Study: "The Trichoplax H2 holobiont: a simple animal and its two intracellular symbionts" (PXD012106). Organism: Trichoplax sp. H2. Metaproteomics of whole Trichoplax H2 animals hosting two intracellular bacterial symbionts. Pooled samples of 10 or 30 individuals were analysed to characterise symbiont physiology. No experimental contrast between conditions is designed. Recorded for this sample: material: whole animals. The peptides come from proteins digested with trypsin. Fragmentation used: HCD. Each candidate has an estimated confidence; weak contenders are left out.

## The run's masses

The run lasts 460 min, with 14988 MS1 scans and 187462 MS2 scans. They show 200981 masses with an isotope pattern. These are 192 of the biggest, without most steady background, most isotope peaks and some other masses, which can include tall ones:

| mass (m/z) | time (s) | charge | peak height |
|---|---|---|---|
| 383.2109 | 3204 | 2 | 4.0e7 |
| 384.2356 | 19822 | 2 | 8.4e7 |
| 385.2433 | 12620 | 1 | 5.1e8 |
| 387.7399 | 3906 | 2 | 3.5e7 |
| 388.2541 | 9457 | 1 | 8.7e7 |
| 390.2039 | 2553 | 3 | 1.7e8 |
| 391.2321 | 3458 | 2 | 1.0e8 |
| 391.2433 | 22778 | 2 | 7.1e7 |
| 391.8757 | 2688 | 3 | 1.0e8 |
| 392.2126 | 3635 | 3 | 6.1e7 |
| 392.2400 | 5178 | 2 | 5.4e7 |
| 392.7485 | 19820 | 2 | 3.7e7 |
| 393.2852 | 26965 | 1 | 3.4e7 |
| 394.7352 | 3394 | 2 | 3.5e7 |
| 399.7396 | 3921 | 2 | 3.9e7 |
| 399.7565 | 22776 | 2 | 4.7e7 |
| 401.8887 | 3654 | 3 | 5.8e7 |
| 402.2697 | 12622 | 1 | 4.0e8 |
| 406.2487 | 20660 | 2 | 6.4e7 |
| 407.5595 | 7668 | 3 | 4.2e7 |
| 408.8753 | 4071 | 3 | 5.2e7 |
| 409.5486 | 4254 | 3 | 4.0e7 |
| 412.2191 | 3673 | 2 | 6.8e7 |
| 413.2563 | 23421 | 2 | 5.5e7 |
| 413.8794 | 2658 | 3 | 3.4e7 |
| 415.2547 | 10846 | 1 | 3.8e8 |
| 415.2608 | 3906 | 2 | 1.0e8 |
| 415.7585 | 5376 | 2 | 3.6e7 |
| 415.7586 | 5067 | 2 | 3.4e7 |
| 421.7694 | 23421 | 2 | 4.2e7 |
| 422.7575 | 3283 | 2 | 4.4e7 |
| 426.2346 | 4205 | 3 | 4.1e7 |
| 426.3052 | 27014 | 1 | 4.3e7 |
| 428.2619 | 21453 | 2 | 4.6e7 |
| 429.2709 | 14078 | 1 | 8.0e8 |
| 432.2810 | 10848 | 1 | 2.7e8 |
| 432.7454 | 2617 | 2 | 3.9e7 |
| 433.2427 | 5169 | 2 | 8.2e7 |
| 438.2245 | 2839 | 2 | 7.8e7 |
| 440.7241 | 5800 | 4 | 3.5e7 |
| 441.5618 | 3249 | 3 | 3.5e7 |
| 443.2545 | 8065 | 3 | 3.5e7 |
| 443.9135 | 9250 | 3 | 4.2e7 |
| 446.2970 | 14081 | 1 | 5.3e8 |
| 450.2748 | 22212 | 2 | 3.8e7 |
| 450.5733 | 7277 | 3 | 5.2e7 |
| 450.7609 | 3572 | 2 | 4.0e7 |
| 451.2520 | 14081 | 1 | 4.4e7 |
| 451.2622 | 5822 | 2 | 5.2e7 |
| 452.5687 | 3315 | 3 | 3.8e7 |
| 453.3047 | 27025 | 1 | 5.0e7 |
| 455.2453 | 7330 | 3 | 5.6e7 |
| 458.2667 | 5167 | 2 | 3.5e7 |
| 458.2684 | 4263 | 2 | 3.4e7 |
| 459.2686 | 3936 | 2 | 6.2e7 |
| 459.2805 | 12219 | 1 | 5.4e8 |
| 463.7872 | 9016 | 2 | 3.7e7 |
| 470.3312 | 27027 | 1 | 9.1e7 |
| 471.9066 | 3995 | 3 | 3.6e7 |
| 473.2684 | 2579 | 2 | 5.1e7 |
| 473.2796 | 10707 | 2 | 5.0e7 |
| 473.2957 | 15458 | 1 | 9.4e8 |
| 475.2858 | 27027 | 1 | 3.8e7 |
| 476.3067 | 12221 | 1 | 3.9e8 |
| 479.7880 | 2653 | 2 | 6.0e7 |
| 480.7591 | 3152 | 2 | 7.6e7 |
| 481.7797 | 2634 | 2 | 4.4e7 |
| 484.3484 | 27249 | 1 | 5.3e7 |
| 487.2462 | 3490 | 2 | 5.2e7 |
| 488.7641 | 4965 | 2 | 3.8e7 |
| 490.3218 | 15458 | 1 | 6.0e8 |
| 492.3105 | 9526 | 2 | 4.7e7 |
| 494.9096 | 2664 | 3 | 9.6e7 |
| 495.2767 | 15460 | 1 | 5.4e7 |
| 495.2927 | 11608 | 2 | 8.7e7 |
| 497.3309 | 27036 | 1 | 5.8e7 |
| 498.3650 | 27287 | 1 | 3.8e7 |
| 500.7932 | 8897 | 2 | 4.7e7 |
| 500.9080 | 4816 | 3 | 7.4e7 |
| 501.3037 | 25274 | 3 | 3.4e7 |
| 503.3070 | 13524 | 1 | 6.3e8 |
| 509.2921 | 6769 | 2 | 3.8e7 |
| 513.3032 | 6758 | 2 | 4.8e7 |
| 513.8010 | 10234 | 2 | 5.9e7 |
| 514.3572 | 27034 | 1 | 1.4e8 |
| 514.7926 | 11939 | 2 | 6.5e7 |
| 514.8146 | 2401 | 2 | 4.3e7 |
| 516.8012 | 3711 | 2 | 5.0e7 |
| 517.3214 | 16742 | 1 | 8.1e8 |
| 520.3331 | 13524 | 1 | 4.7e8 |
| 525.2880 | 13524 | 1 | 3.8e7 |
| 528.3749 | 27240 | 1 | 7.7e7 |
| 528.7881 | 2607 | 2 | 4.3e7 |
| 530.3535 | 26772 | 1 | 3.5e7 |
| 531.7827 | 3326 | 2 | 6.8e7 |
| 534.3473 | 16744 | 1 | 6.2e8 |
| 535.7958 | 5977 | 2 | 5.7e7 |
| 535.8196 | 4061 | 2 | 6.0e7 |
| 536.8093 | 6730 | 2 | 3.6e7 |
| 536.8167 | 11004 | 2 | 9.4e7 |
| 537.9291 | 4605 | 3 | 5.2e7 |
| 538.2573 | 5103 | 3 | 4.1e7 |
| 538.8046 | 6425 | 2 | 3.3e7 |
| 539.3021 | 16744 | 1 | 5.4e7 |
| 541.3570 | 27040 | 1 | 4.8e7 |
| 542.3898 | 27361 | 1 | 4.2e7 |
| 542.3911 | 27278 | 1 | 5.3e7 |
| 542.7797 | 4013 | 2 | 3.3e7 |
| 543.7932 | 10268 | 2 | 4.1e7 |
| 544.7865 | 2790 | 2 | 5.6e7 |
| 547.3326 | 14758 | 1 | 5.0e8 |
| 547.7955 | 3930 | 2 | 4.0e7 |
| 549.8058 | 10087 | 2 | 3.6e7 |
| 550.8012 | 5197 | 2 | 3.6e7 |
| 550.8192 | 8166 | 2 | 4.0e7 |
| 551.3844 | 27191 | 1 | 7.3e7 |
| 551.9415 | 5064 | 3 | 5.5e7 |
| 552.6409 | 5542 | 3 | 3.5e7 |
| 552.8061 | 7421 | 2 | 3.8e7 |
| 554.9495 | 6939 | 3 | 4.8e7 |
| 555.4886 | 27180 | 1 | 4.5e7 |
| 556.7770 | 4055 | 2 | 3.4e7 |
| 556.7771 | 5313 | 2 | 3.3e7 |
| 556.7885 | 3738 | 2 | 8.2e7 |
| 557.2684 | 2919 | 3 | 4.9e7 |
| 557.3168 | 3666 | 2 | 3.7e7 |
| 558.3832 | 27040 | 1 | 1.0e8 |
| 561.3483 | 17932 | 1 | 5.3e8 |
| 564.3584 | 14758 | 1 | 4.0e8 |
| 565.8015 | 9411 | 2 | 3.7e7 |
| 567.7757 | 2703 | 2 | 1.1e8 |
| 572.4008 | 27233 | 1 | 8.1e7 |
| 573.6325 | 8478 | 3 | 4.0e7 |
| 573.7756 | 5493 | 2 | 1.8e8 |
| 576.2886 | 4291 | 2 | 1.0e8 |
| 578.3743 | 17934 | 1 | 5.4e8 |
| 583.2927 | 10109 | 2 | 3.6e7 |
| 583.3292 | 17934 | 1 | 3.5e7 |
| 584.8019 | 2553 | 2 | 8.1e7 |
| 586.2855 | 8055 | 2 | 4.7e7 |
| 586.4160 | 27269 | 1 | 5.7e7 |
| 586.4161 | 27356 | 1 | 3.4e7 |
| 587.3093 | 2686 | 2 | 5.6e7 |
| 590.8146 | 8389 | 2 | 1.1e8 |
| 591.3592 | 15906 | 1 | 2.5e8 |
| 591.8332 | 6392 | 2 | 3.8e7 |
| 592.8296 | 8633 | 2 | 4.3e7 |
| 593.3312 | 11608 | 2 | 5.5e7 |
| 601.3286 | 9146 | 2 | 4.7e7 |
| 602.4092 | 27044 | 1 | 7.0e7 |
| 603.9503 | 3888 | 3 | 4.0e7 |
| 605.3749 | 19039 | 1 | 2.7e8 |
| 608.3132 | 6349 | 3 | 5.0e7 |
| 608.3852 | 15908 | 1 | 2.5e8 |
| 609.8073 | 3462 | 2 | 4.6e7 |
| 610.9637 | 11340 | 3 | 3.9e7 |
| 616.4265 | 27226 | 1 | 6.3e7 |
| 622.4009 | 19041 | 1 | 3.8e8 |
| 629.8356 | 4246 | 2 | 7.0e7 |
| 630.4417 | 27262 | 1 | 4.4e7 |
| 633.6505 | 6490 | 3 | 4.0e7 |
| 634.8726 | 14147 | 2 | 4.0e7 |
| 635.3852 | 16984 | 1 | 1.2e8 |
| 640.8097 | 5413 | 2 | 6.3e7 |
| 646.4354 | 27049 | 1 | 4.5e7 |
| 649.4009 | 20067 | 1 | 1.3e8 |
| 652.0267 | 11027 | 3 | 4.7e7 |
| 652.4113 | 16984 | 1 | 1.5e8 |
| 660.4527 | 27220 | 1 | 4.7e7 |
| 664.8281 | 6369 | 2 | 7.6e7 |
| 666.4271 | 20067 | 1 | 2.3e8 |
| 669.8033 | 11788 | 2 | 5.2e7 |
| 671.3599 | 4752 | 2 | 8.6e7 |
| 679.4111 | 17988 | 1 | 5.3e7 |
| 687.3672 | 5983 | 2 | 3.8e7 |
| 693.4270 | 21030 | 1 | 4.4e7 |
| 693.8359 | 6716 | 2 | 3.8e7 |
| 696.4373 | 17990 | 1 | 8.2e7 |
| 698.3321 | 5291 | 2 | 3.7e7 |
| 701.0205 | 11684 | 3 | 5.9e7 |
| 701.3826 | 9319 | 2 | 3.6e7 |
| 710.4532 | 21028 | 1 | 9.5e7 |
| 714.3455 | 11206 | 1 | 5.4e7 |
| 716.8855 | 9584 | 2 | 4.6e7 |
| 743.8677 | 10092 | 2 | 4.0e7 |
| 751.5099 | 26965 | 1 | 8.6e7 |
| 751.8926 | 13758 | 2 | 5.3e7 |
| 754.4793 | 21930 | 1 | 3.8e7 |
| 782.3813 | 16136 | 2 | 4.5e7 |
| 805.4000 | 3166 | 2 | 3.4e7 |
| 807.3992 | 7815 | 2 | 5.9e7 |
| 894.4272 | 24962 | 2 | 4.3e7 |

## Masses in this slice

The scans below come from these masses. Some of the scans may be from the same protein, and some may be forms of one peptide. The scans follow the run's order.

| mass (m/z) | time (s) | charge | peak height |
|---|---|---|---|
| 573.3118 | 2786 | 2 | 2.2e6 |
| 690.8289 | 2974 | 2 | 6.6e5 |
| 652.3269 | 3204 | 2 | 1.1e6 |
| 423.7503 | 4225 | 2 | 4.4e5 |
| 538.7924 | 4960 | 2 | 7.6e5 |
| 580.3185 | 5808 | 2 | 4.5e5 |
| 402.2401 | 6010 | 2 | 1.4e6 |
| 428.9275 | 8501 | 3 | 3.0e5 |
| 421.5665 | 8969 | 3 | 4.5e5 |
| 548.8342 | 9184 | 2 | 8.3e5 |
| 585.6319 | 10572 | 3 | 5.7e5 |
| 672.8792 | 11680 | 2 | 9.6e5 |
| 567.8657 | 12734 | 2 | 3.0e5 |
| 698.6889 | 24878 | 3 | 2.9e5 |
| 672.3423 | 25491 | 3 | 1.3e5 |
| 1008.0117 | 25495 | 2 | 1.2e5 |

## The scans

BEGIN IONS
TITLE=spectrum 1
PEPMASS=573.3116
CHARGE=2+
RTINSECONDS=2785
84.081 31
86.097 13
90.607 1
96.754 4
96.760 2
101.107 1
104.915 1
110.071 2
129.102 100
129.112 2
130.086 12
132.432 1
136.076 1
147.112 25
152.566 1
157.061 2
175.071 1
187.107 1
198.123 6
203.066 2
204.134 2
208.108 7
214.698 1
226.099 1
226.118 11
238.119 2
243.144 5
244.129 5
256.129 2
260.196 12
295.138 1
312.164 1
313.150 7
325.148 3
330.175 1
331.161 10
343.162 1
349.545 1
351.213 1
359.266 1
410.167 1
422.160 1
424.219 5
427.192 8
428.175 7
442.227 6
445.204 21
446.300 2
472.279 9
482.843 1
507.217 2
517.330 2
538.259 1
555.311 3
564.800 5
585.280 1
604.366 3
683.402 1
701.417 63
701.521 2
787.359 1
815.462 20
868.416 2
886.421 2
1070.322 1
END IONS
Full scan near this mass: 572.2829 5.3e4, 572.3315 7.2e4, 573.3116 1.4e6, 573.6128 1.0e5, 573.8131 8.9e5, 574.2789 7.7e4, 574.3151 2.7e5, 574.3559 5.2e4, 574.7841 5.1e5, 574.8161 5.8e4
Proposed peptide: DSKNLNDIVK [fair]; else DSKNLNDVIK [speculative]
Fragment annotation under the best match: immonium K-NH3 (84.081), immonium L/I (86.097), immonium K (101.107), y1-H2O (129.102), y1-NH3 (130.086), y1 (147.112), a2 (175.071), b2 (203.066), KN internal (243.144), SKN-H2O internal (312.164), b3-H2O (313.150), SKN internal (330.175), b3 (331.161), LND internal (343.162), y6++ (351.213), y3 (359.266), b4-H2O (427.192), b4-NH3 (428.175), NDIV internal (442.227), b4 (445.204), y8++ (472.279), precursor-NH3++ (564.800), y6-H2O (683.402), y6 (701.417), b7 (787.359), y7 (815.462)

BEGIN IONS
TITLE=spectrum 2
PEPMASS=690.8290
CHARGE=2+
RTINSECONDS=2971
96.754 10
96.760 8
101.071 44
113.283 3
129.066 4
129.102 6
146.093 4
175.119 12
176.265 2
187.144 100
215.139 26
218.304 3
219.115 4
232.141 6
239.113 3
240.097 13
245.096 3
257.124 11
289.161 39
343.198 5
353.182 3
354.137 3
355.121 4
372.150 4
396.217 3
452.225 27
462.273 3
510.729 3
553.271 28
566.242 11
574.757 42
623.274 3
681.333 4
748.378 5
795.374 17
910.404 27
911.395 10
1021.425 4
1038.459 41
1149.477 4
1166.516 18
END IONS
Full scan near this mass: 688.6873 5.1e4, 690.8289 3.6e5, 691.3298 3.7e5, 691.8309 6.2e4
Proposed peptide: TLQQDNQTYGGR [firm]
Fragment annotation: immonium Q (101.071), y1 (175.119), a2 (187.144), b2 (215.139), y2 (232.141), QQ internal (257.124), y3 (289.161), b3 (343.198), QQD internal (372.150), y4 (452.225), y9-H2O++ (510.729), y5 (553.271), y10-H2O++ (574.757), y6 (681.333), y7 (795.374), y8 (910.404), y9-NH3 (1021.425), y9 (1038.459), y10 (1166.516)

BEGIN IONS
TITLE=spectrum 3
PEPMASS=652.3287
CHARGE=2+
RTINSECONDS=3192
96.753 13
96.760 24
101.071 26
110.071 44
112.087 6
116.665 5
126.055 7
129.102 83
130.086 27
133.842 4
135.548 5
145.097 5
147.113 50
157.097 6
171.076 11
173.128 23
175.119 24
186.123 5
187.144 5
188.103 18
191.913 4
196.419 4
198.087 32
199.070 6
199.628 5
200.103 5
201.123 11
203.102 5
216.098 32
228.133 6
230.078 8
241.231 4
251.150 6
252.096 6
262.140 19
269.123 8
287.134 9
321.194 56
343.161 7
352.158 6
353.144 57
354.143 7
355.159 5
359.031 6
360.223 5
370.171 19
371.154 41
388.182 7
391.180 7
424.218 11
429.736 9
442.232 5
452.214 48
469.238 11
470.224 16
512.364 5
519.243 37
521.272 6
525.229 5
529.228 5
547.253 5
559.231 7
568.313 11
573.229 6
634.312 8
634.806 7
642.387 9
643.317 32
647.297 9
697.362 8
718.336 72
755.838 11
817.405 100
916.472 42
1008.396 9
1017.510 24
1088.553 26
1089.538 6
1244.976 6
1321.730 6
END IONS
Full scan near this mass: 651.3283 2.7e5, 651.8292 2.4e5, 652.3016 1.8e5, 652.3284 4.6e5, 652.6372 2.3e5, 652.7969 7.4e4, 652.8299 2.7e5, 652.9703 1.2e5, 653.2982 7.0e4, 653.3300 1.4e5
Proposed peptide: QSATVVAQGAEDK [firm]
Fragment annotation: a1 (101.071), y1-H2O (129.102), y1-NH3 (130.086), y1 (147.113), TV-CO internal (173.128), a2 (188.103), b2-H2O (198.087), b2-NH3 (199.070), AQ internal (200.103), TV internal (201.123), b2 (216.098), y2 (262.140), b3-H2O (269.123), b3 (287.134), b4-H2O (370.171), b4-NH3 (371.154), b4 (388.182), y3 (391.180), b5-H2O (469.238), b5-NH3 (470.224), y5 (519.243), b6-H2O (568.313), precursor-H2O++ (643.317), y6 (647.297), y7 (718.336), y8 (817.405), y9 (916.472), y10 (1017.510), y11 (1088.553)

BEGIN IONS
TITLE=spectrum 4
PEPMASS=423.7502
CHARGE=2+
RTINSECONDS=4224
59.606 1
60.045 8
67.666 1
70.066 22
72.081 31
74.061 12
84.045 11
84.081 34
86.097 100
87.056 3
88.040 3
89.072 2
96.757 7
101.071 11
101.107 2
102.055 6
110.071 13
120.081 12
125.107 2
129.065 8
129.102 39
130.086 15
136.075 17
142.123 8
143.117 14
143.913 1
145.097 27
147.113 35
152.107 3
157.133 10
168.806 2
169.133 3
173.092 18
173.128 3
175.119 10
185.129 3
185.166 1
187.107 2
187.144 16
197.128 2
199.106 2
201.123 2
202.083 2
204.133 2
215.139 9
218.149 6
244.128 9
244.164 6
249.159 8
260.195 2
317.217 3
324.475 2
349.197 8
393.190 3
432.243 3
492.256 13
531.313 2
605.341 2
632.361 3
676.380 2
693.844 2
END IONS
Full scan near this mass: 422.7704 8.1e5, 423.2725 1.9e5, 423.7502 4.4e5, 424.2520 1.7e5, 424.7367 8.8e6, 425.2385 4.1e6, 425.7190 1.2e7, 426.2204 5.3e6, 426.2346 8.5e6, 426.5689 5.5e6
Proposed peptide: LTTVDVAK [firm]
Fragment annotation: immonium V (72.081), immonium T (74.061), immonium K-NH3 (84.081), immonium L/I (86.097), immonium D (88.040), immonium K (101.107), y1-H2O (129.102), y1-NH3 (130.086), y1 (147.113), a2 (187.144), b2-H2O (197.128), y2-NH3 (201.123), b2 (215.139), y2 (218.149), y3 (317.217), y4 (432.243), y5 (531.313), y6 (632.361)
Likely co-fragmented peptide: TAAIVMSR, charge 2, m/z 424.74; its peaks: b2 (173.092), y1 (175.119), b3 (244.128), y3 (393.190), y4 (492.256), y5 (605.341), y6 (676.380)

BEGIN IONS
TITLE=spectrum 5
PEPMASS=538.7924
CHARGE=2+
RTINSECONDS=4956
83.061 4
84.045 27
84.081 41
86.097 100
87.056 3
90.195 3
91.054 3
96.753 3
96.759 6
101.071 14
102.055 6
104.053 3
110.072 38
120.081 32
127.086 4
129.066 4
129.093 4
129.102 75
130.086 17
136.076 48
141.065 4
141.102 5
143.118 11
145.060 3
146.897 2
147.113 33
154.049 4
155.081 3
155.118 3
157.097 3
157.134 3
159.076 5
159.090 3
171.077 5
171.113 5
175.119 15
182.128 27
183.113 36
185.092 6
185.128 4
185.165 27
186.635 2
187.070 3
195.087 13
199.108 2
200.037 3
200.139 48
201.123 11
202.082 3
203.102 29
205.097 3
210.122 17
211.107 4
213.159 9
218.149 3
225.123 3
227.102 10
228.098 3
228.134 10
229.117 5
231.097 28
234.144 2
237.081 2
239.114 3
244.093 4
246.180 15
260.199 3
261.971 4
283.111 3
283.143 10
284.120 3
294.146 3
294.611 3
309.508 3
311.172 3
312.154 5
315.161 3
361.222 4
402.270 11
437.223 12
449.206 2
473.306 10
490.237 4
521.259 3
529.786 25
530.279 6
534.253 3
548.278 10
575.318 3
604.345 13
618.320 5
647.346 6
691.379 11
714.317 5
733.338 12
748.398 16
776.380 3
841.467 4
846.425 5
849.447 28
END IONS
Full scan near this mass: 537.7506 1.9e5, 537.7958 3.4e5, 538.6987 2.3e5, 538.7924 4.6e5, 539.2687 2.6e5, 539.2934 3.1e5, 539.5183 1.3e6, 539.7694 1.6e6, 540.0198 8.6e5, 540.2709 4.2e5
Proposed peptide: QVTGSMAGVVK [firm]
Fragment annotation: immonium Q-NH3 (84.045), immonium K-NH3 (84.081), a1 (101.071), immonium M (104.053), y1-H2O (129.102), y1-NH3 (130.086), y1 (147.113), a2 (200.139), b2-H2O (210.122), b2-NH3 (211.107), b2 (228.134), y2 (246.180), b3-H2O (311.172), b3-NH3 (312.154), y4 (402.270), y5 (473.306), precursor-H2O++ (529.786), precursor-NH3++ (530.279), y6 (604.345), y7 (691.379), b8-H2O (714.317), y8 (748.398), y9 (849.447)

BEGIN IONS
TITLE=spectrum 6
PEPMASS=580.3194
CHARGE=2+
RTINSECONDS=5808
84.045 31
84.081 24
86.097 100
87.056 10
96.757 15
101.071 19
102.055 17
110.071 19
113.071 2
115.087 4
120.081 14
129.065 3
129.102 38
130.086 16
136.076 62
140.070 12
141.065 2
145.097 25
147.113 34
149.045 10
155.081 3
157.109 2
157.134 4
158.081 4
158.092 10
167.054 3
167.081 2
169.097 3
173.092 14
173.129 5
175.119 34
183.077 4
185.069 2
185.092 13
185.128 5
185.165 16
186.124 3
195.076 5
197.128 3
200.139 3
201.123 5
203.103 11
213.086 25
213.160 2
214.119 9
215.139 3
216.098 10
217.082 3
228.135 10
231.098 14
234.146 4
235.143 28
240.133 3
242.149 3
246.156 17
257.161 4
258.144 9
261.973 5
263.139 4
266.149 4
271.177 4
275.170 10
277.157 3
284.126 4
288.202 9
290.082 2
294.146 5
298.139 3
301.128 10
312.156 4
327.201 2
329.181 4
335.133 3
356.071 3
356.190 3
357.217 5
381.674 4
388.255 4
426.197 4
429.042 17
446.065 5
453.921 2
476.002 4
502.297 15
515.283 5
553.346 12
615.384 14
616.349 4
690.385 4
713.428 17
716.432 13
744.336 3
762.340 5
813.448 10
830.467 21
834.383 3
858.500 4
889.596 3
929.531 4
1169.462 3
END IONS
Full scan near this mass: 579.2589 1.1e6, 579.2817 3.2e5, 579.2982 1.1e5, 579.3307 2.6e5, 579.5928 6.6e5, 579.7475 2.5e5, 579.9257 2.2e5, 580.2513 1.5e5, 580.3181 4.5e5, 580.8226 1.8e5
Proposed peptide: ETVNTLNLQK [firm]
Fragment annotation: immonium E-H2O (84.045), immonium K-NH3 (84.081), immonium L/I (86.097), immonium N (87.056), immonium Q (101.071), a1 (102.055), y1-H2O (129.102), y1-NH3 (130.086), y1 (147.113), a2 (203.103), b2-H2O (213.086), b2 (231.098), y2-H2O (257.161), y2-NH3 (258.144), y2 (275.170), b3-H2O (312.156), NTL internal (329.181), NLQ internal (356.190), y3 (388.255), b4-H2O (426.197), y4 (502.297), y5 (615.384), y6 (716.432), y7-NH3 (813.448), y7 (830.467), y8 (929.531)

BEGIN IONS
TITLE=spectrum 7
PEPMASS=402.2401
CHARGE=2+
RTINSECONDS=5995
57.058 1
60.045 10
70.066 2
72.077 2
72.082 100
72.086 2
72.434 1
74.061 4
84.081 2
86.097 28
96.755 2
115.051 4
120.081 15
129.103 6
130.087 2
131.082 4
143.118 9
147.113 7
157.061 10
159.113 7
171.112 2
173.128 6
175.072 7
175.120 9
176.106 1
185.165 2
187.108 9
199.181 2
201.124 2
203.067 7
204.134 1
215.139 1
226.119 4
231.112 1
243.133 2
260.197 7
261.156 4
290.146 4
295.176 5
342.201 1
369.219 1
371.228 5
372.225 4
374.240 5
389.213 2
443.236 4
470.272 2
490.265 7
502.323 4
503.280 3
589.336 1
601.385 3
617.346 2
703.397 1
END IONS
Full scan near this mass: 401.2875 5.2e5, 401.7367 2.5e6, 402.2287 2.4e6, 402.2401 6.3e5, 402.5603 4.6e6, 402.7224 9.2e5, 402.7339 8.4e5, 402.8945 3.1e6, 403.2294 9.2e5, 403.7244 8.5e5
Proposed peptide: VSLELGGK with an M+1 precursor [good]
Fragment annotation: immonium S (60.045), immonium V (72.082), immonium K-NH3 (84.081), immonium L/I (86.097), GG internal (115.051), y1-H2O (129.103), y1-NH3 (130.087), LG-CO internal (143.118), y1 (147.113), a2 (159.113), LG internal (171.112), SL-CO internal (173.128), b2 (187.108), SL internal (201.124), y2 (204.134), LE-CO internal (215.139), LE internal (243.133), y3 (261.156), y4 (374.240), y5 (503.280), y7 (703.397)

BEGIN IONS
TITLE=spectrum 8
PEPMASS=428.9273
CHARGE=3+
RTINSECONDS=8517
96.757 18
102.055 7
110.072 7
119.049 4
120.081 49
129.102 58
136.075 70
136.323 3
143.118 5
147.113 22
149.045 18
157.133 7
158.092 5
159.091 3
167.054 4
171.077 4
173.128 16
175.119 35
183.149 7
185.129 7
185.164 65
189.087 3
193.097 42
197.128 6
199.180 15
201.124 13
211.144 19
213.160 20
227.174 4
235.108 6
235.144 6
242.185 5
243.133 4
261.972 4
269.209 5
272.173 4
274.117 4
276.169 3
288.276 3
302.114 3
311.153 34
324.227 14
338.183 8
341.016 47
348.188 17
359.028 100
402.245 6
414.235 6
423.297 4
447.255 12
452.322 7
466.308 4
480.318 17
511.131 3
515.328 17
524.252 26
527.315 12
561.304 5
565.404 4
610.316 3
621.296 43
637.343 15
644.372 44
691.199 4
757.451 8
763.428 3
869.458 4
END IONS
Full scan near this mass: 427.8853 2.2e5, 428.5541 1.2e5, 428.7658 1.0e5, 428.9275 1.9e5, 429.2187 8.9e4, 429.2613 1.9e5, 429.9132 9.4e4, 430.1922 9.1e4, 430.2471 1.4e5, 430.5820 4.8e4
Proposed peptide: IKPLIVPGEYR [firm]
Fragment annotation: immonium E (102.055), immonium Y (136.075), y1-NH3 (158.092), y1 (175.119), b2 (242.185), y5++ (311.153), b6-NH3++ (324.227), y2 (338.183), PLIV internal (423.297), b4 (452.322), y4 (524.252), b5 (565.404), y5 (621.296)

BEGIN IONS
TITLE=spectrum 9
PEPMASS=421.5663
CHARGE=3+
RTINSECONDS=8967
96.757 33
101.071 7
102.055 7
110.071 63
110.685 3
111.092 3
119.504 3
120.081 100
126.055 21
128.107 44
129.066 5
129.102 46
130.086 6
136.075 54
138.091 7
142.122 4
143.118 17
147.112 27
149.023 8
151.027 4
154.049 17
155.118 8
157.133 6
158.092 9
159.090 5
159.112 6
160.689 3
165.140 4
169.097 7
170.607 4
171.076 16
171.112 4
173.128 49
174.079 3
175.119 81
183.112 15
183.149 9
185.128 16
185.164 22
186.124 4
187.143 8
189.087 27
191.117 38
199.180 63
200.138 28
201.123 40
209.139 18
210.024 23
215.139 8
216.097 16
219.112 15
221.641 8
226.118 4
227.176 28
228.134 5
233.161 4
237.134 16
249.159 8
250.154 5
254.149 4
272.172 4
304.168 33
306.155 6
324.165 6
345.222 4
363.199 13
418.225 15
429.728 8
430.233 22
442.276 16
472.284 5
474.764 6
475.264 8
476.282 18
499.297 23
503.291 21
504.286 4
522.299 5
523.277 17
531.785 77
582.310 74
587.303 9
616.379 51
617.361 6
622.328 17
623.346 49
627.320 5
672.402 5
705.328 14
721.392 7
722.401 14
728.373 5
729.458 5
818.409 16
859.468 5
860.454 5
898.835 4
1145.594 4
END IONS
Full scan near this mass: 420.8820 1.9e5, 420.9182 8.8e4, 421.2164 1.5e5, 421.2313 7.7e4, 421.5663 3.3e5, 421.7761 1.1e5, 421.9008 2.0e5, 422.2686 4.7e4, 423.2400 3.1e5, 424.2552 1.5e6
Proposed peptide: VTNLLDRFER [firm]
Fragment annotation: immonium E (102.055), immonium F (120.081), y1-NH3 (158.092), a2 (173.128), y1 (175.119), b2-H2O (183.112), b2 (201.123), y3++ (226.118), y4++ (304.168), y6++ (418.225), y7++ (474.764), y8-NH3++ (523.277), y8++ (531.785), y9++ (582.310), y5-NH3 (705.328), y6-NH3 (818.409), y9-H2O (1145.594)

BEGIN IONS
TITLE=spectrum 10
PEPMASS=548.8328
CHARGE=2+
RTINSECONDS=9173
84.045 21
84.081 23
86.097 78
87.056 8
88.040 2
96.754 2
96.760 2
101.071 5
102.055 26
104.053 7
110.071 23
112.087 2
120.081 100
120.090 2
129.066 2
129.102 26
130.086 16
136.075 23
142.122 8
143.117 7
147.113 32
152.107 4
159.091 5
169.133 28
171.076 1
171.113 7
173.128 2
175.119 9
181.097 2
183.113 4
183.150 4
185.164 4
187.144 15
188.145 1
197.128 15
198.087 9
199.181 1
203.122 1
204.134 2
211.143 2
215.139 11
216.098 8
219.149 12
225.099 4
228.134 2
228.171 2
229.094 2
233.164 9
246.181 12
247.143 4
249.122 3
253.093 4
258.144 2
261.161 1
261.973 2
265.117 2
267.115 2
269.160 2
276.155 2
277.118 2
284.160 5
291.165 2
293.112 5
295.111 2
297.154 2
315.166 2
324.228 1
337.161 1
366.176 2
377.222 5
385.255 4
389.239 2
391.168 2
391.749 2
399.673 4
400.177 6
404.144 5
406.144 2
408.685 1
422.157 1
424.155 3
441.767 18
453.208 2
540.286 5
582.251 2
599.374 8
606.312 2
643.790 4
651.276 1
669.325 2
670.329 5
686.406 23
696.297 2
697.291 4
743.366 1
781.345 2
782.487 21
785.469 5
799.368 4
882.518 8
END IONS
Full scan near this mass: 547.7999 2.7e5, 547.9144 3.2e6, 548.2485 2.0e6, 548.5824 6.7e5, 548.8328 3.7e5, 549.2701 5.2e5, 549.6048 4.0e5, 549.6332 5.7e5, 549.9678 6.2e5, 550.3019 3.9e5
Proposed peptide: LTPVSPIIEK [firm]
Fragment annotation: immonium E-H2O (84.045), immonium K-NH3 (84.081), immonium L/I (86.097), immonium E (102.055), y1-H2O (129.102), y1-NH3 (130.086), y1 (147.113), a2 (187.144), a2 isotope (188.145), b2-H2O (197.128), b2 (215.139), y2-H2O (258.144), y2 (276.155), PVS internal (284.160), PII internal (324.228), y3 (389.239), y8++ (441.767), y5 (599.374), y6 (686.406), y7 (785.469)

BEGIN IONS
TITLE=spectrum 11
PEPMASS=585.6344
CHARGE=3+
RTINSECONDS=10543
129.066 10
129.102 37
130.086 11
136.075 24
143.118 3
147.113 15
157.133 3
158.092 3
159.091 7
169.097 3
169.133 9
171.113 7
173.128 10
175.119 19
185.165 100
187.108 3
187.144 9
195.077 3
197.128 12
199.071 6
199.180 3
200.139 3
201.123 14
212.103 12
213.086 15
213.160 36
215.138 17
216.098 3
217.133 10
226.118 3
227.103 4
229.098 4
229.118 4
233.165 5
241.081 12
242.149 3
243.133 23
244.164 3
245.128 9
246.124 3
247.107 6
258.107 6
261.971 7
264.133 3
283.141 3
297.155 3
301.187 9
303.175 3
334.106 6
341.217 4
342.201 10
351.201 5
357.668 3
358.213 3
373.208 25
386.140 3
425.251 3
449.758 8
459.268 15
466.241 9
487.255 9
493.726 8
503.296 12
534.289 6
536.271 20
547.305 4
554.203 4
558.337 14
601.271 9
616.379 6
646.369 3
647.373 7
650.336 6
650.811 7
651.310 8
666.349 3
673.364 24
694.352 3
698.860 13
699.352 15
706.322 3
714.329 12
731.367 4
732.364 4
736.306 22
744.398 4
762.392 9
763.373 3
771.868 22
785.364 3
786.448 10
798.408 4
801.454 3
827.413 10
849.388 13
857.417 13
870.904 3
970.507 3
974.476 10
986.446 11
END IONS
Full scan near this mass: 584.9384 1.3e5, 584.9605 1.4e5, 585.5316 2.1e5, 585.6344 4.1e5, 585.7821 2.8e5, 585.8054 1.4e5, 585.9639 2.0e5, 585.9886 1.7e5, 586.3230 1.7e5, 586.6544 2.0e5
Proposed peptide: no peptide assigned
Some peaks fit a peptide that may have been co-isolated: ADM(+15.99)VKPGAAIIDVGINR, charge 3, m/z 585.99; its peaks: y1 (175.119), b3 (334.106), y4 (459.268), y5 (558.337), y6 (673.364), y7 (786.448), b9 (857.417), b10 (970.507)

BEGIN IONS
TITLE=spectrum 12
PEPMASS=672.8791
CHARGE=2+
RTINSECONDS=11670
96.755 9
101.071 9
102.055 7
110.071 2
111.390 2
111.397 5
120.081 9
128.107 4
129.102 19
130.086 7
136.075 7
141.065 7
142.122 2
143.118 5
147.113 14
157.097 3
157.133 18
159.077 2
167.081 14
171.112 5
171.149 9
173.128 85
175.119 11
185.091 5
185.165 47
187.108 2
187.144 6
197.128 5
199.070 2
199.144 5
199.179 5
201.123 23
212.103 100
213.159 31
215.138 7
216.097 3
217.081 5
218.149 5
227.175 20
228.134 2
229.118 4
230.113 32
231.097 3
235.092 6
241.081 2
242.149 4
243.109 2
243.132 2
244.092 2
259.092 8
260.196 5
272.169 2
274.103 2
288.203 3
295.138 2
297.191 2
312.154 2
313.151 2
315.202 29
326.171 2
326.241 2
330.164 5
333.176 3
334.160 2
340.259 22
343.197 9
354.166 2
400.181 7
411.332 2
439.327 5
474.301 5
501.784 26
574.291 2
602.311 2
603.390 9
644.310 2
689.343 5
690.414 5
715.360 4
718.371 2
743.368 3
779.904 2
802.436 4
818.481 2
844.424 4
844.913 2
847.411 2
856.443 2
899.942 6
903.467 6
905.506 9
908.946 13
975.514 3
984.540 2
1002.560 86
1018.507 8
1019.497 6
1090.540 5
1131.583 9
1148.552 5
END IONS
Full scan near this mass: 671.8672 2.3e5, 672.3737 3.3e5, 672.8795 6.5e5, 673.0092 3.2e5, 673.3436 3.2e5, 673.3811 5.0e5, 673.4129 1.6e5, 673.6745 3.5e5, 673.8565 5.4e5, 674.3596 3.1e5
Proposed peptide: ASAIPSQSPFVLK [firm]
Fragment annotation: immonium Q (101.071), immonium F (120.081), y1-H2O (129.102), y1-NH3 (130.086), b2-H2O (141.065), y1 (147.113), b2 (159.077), b3-H2O (212.103), b3 (230.113), y2 (260.196), PSQ-H2O internal (295.138), PSQ internal (313.151), a4 (315.202), b4 (343.197), PSQS internal (400.181), y9++ (501.784), y5 (603.390), y6 (690.414), y7 (818.481), y8 (905.506), y9-H2O (984.540), y9 (1002.560)

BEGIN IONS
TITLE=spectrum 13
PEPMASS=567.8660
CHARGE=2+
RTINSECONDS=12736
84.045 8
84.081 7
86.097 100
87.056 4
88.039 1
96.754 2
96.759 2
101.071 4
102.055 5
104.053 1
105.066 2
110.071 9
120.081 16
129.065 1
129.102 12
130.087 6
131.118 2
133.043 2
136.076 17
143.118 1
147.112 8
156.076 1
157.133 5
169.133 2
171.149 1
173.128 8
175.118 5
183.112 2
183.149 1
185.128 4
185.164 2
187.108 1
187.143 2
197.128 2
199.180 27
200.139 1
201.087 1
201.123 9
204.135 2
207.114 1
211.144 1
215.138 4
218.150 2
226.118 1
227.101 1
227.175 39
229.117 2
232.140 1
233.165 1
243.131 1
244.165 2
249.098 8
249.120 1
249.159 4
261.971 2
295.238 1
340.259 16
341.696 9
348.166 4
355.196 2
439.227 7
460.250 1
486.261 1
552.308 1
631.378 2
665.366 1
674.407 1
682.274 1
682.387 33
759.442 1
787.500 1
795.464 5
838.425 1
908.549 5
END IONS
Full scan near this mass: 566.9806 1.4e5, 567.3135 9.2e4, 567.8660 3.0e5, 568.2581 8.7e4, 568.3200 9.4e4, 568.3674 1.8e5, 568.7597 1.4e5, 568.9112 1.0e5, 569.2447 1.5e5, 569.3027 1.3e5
Proposed peptide: LLLLPVNQPK [firm]
Fragment annotation: immonium Q-NH3 (84.045), immonium K-NH3 (84.081), immonium L/I (86.097), immonium N (87.056), immonium Q (101.071), y1-H2O (129.102), y1-NH3 (130.087), y1 (147.112), PV-CO internal (169.133), LP-CO internal (183.149), PV internal (197.128), a2 (199.180), LP internal (211.144), QP internal (226.118), b2 (227.175), y2 (244.165), b3 (340.259), y6++ (341.696), y3-NH3 (355.196), PVNQ internal (439.227), y4 (486.261), y6-NH3 (665.366), y6 (682.387), y7 (795.464), y8 (908.549)

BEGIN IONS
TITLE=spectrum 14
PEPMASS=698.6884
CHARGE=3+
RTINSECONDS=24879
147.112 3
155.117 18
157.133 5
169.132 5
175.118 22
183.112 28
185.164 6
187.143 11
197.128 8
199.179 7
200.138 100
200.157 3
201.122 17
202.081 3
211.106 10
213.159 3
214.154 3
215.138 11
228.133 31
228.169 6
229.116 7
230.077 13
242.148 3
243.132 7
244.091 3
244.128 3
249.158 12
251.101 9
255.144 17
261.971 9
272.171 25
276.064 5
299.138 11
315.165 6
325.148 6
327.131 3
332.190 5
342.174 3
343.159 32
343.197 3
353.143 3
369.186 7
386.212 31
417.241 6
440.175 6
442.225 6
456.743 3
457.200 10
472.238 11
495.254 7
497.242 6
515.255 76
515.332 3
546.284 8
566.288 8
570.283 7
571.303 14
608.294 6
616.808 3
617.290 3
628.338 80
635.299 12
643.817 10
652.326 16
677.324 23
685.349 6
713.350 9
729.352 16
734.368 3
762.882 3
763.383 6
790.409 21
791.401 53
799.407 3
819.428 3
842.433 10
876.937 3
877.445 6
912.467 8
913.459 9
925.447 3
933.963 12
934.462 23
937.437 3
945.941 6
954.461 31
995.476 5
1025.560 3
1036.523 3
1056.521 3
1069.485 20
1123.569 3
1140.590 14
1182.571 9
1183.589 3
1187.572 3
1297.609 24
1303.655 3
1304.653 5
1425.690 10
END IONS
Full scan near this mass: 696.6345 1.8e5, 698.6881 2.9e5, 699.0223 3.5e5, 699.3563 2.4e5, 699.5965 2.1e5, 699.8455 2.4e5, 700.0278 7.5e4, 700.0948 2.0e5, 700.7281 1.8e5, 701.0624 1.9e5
Proposed peptide: NLNDIVKDIDYYIENPR [firm]
Fragment annotation: y1 (175.118), IV-CO internal (185.164), a2 (200.138), DI-CO internal (201.122), ND-CO internal (202.081), b2-NH3 (211.106), IV internal (213.159), IE-CO internal (215.138), b2 (228.133), VK internal (228.169), DI internal (229.116), ND internal (230.077), IE internal (243.132), EN internal (244.091), KD internal (244.128), y2-NH3 (255.144), y2 (272.171), YY-CO internal (299.138), b3-NH3 (325.148), YY internal (327.131), b3 (342.174), LND internal (343.159), VKD internal (343.197), y3-NH3 (369.186), y3 (386.212), b4-NH3 (440.175), NDIV internal (442.225), b8++ (456.743), b4 (457.200), KDID internal (472.238), y4-H2O (497.242), y4 (515.255), b5 (570.283), y5 (628.338), b11-NH3++ (643.817), b11++ (652.326), y11++ (713.350), y12++ (762.882), y12++ isotope (763.383), b13++ (790.409), y6 (791.401), y13++ (819.428), y14++ (876.937), y14++ isotope (877.445), b8 (912.467), y15-NH3++ (925.447), y15++ (933.963), y15++ isotope (934.462), y7-NH3 (937.437), y7 (954.461), b9 (1025.560), y8 (1069.485), b10-NH3 (1123.569), b10 (1140.590), y9 (1182.571), y10 (1297.609), b11 (1303.655), y11 (1425.690)

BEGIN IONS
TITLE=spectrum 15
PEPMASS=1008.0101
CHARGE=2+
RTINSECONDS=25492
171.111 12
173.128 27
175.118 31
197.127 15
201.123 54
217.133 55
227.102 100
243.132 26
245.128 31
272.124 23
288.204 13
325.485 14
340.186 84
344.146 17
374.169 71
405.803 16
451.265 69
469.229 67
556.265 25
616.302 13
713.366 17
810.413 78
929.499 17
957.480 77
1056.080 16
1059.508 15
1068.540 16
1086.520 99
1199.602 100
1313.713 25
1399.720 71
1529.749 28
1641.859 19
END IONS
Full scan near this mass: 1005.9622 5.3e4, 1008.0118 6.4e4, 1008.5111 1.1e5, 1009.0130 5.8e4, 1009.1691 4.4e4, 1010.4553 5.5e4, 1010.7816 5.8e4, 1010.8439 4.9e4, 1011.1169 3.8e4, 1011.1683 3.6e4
Proposed peptide: FPELESLIEFPFDYIR [firm]
Fragment annotation: SL-CO internal (173.128), y1 (175.118), SL internal (201.123), a2 (217.133), PE internal (227.102), EL internal (243.132), b2 (245.128), y2 (288.204), PEL internal (340.186), b3 (374.169), y3 (451.265), PELE internal (469.229), b5 (616.302), y5 (713.366), y6 (810.413), b8 (929.499), y7 (957.480), y8 (1086.520), y9 (1199.602), y11 (1399.720), y13 (1641.859)

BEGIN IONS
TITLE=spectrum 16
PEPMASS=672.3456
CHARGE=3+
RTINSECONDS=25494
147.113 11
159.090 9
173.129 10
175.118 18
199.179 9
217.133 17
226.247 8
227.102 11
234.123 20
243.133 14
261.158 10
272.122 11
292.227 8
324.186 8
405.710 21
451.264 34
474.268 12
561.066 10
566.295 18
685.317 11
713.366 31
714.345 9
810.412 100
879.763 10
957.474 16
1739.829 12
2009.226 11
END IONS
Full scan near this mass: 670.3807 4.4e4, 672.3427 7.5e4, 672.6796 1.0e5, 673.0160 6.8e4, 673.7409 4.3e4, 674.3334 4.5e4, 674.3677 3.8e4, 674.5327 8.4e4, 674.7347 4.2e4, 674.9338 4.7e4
The same neutral mass as scan 15, in a different charge state and at about the same time. Shared peaks include that scan's y1, y3, y5, y6 and y7.
Proposed peptide: FPELESLIEFPFDYIR [good]
Fragment annotation: y1 (175.118), a2 (217.133), PE internal (227.102), EL internal (243.133), y6++ (405.710), y3 (451.264), y4 (566.295), b6-H2O (685.317), y5 (713.366), y6 (810.412), y7 (957.474)

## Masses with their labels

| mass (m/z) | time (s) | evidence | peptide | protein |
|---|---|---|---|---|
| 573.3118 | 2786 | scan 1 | DSKNLNDIVK (uncertain) | U4/U6 small nuclear ribonucleoprotein Prp31 (B3RML9), if the peptide is right |
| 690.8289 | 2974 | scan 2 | TLQQDNQTYGGR | U4/U6 small nuclear ribonucleoprotein Prp31 (B3RML9) |
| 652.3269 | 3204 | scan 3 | QSATVVAQGAEDK | Nuclear pore complex protein Nup98-Nup96 (B3RY89) |
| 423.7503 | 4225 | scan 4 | LTTVDVAK | Nuclear pore complex protein Nup98-Nup96 (B3RY89) |
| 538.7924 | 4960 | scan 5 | QVTGSMAGVVK | Charged multivesicular body protein 1b (B3RWI8) |
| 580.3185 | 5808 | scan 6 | ETVNTLNLQK | Nuclear pore complex protein Nup98-Nup96 (B3RY89) |
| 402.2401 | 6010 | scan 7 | VSLELGGK with an M+1 precursor | 10-formyltetrahydrofolate dehydrogenase (B3RUH8) |
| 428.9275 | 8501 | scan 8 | IKPLIVPGEYR | U4/U6 small nuclear ribonucleoprotein Prp31 (B3RML9) |
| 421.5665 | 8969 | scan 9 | VTNLLDRFER | Charged multivesicular body protein 1b (B3RWI8) |
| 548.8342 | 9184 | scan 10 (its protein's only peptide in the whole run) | LTPVSPIIEK | Trafficking protein particle complex subunit 13 (B3S3W6) (rests on one peptide) |
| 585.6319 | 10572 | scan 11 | unknown | - |
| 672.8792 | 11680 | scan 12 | ASAIPSQSPFVLK | GST C-terminal domain-containing protein (B3S595) |
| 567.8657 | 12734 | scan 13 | LLLLPVNQPK | Nuclear pore complex protein Nup98-Nup96 (B3RY89) |
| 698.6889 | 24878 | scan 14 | NLNDIVKDIDYYIENPR | U4/U6 small nuclear ribonucleoprotein Prp31 (B3RML9) |
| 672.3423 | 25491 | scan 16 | FPELESLIEFPFDYIR | U4/U6 small nuclear ribonucleoprotein Prp31 (B3RML9) |
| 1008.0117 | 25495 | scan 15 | FPELESLIEFPFDYIR | U4/U6 small nuclear ribonucleoprotein Prp31 (B3RML9) |

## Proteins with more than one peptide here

- Scans 2, 8, 14, 15 and 16: 4 peptides of U4/U6 small nuclear ribonucleoprotein Prp31 (TRIADDRAFT_20768, B3RML9, Trichoplax adhaerens). These scans cover residues 65-81, 127-142, 340-350 and 427-438 of its 491 residues. Scan 1 may belong here too.
- Scans 3, 4, 6 and 13: 4 peptides of Nuclear pore complex protein Nup98-Nup96 (TRIADDRAFT_56476, B3RY89, Trichoplax adhaerens). These scans cover residues 1125-1134, 1261-1273, 1609-1616 and 1716-1725 of its 1813 residues.
- Scans 5 and 9: 2 peptides of Charged multivesicular body protein 1b (TRIADDRAFT_25769, B3RWI8, Trichoplax adhaerens). These scans cover residues 84-94 and 108-117 of its 196 residues.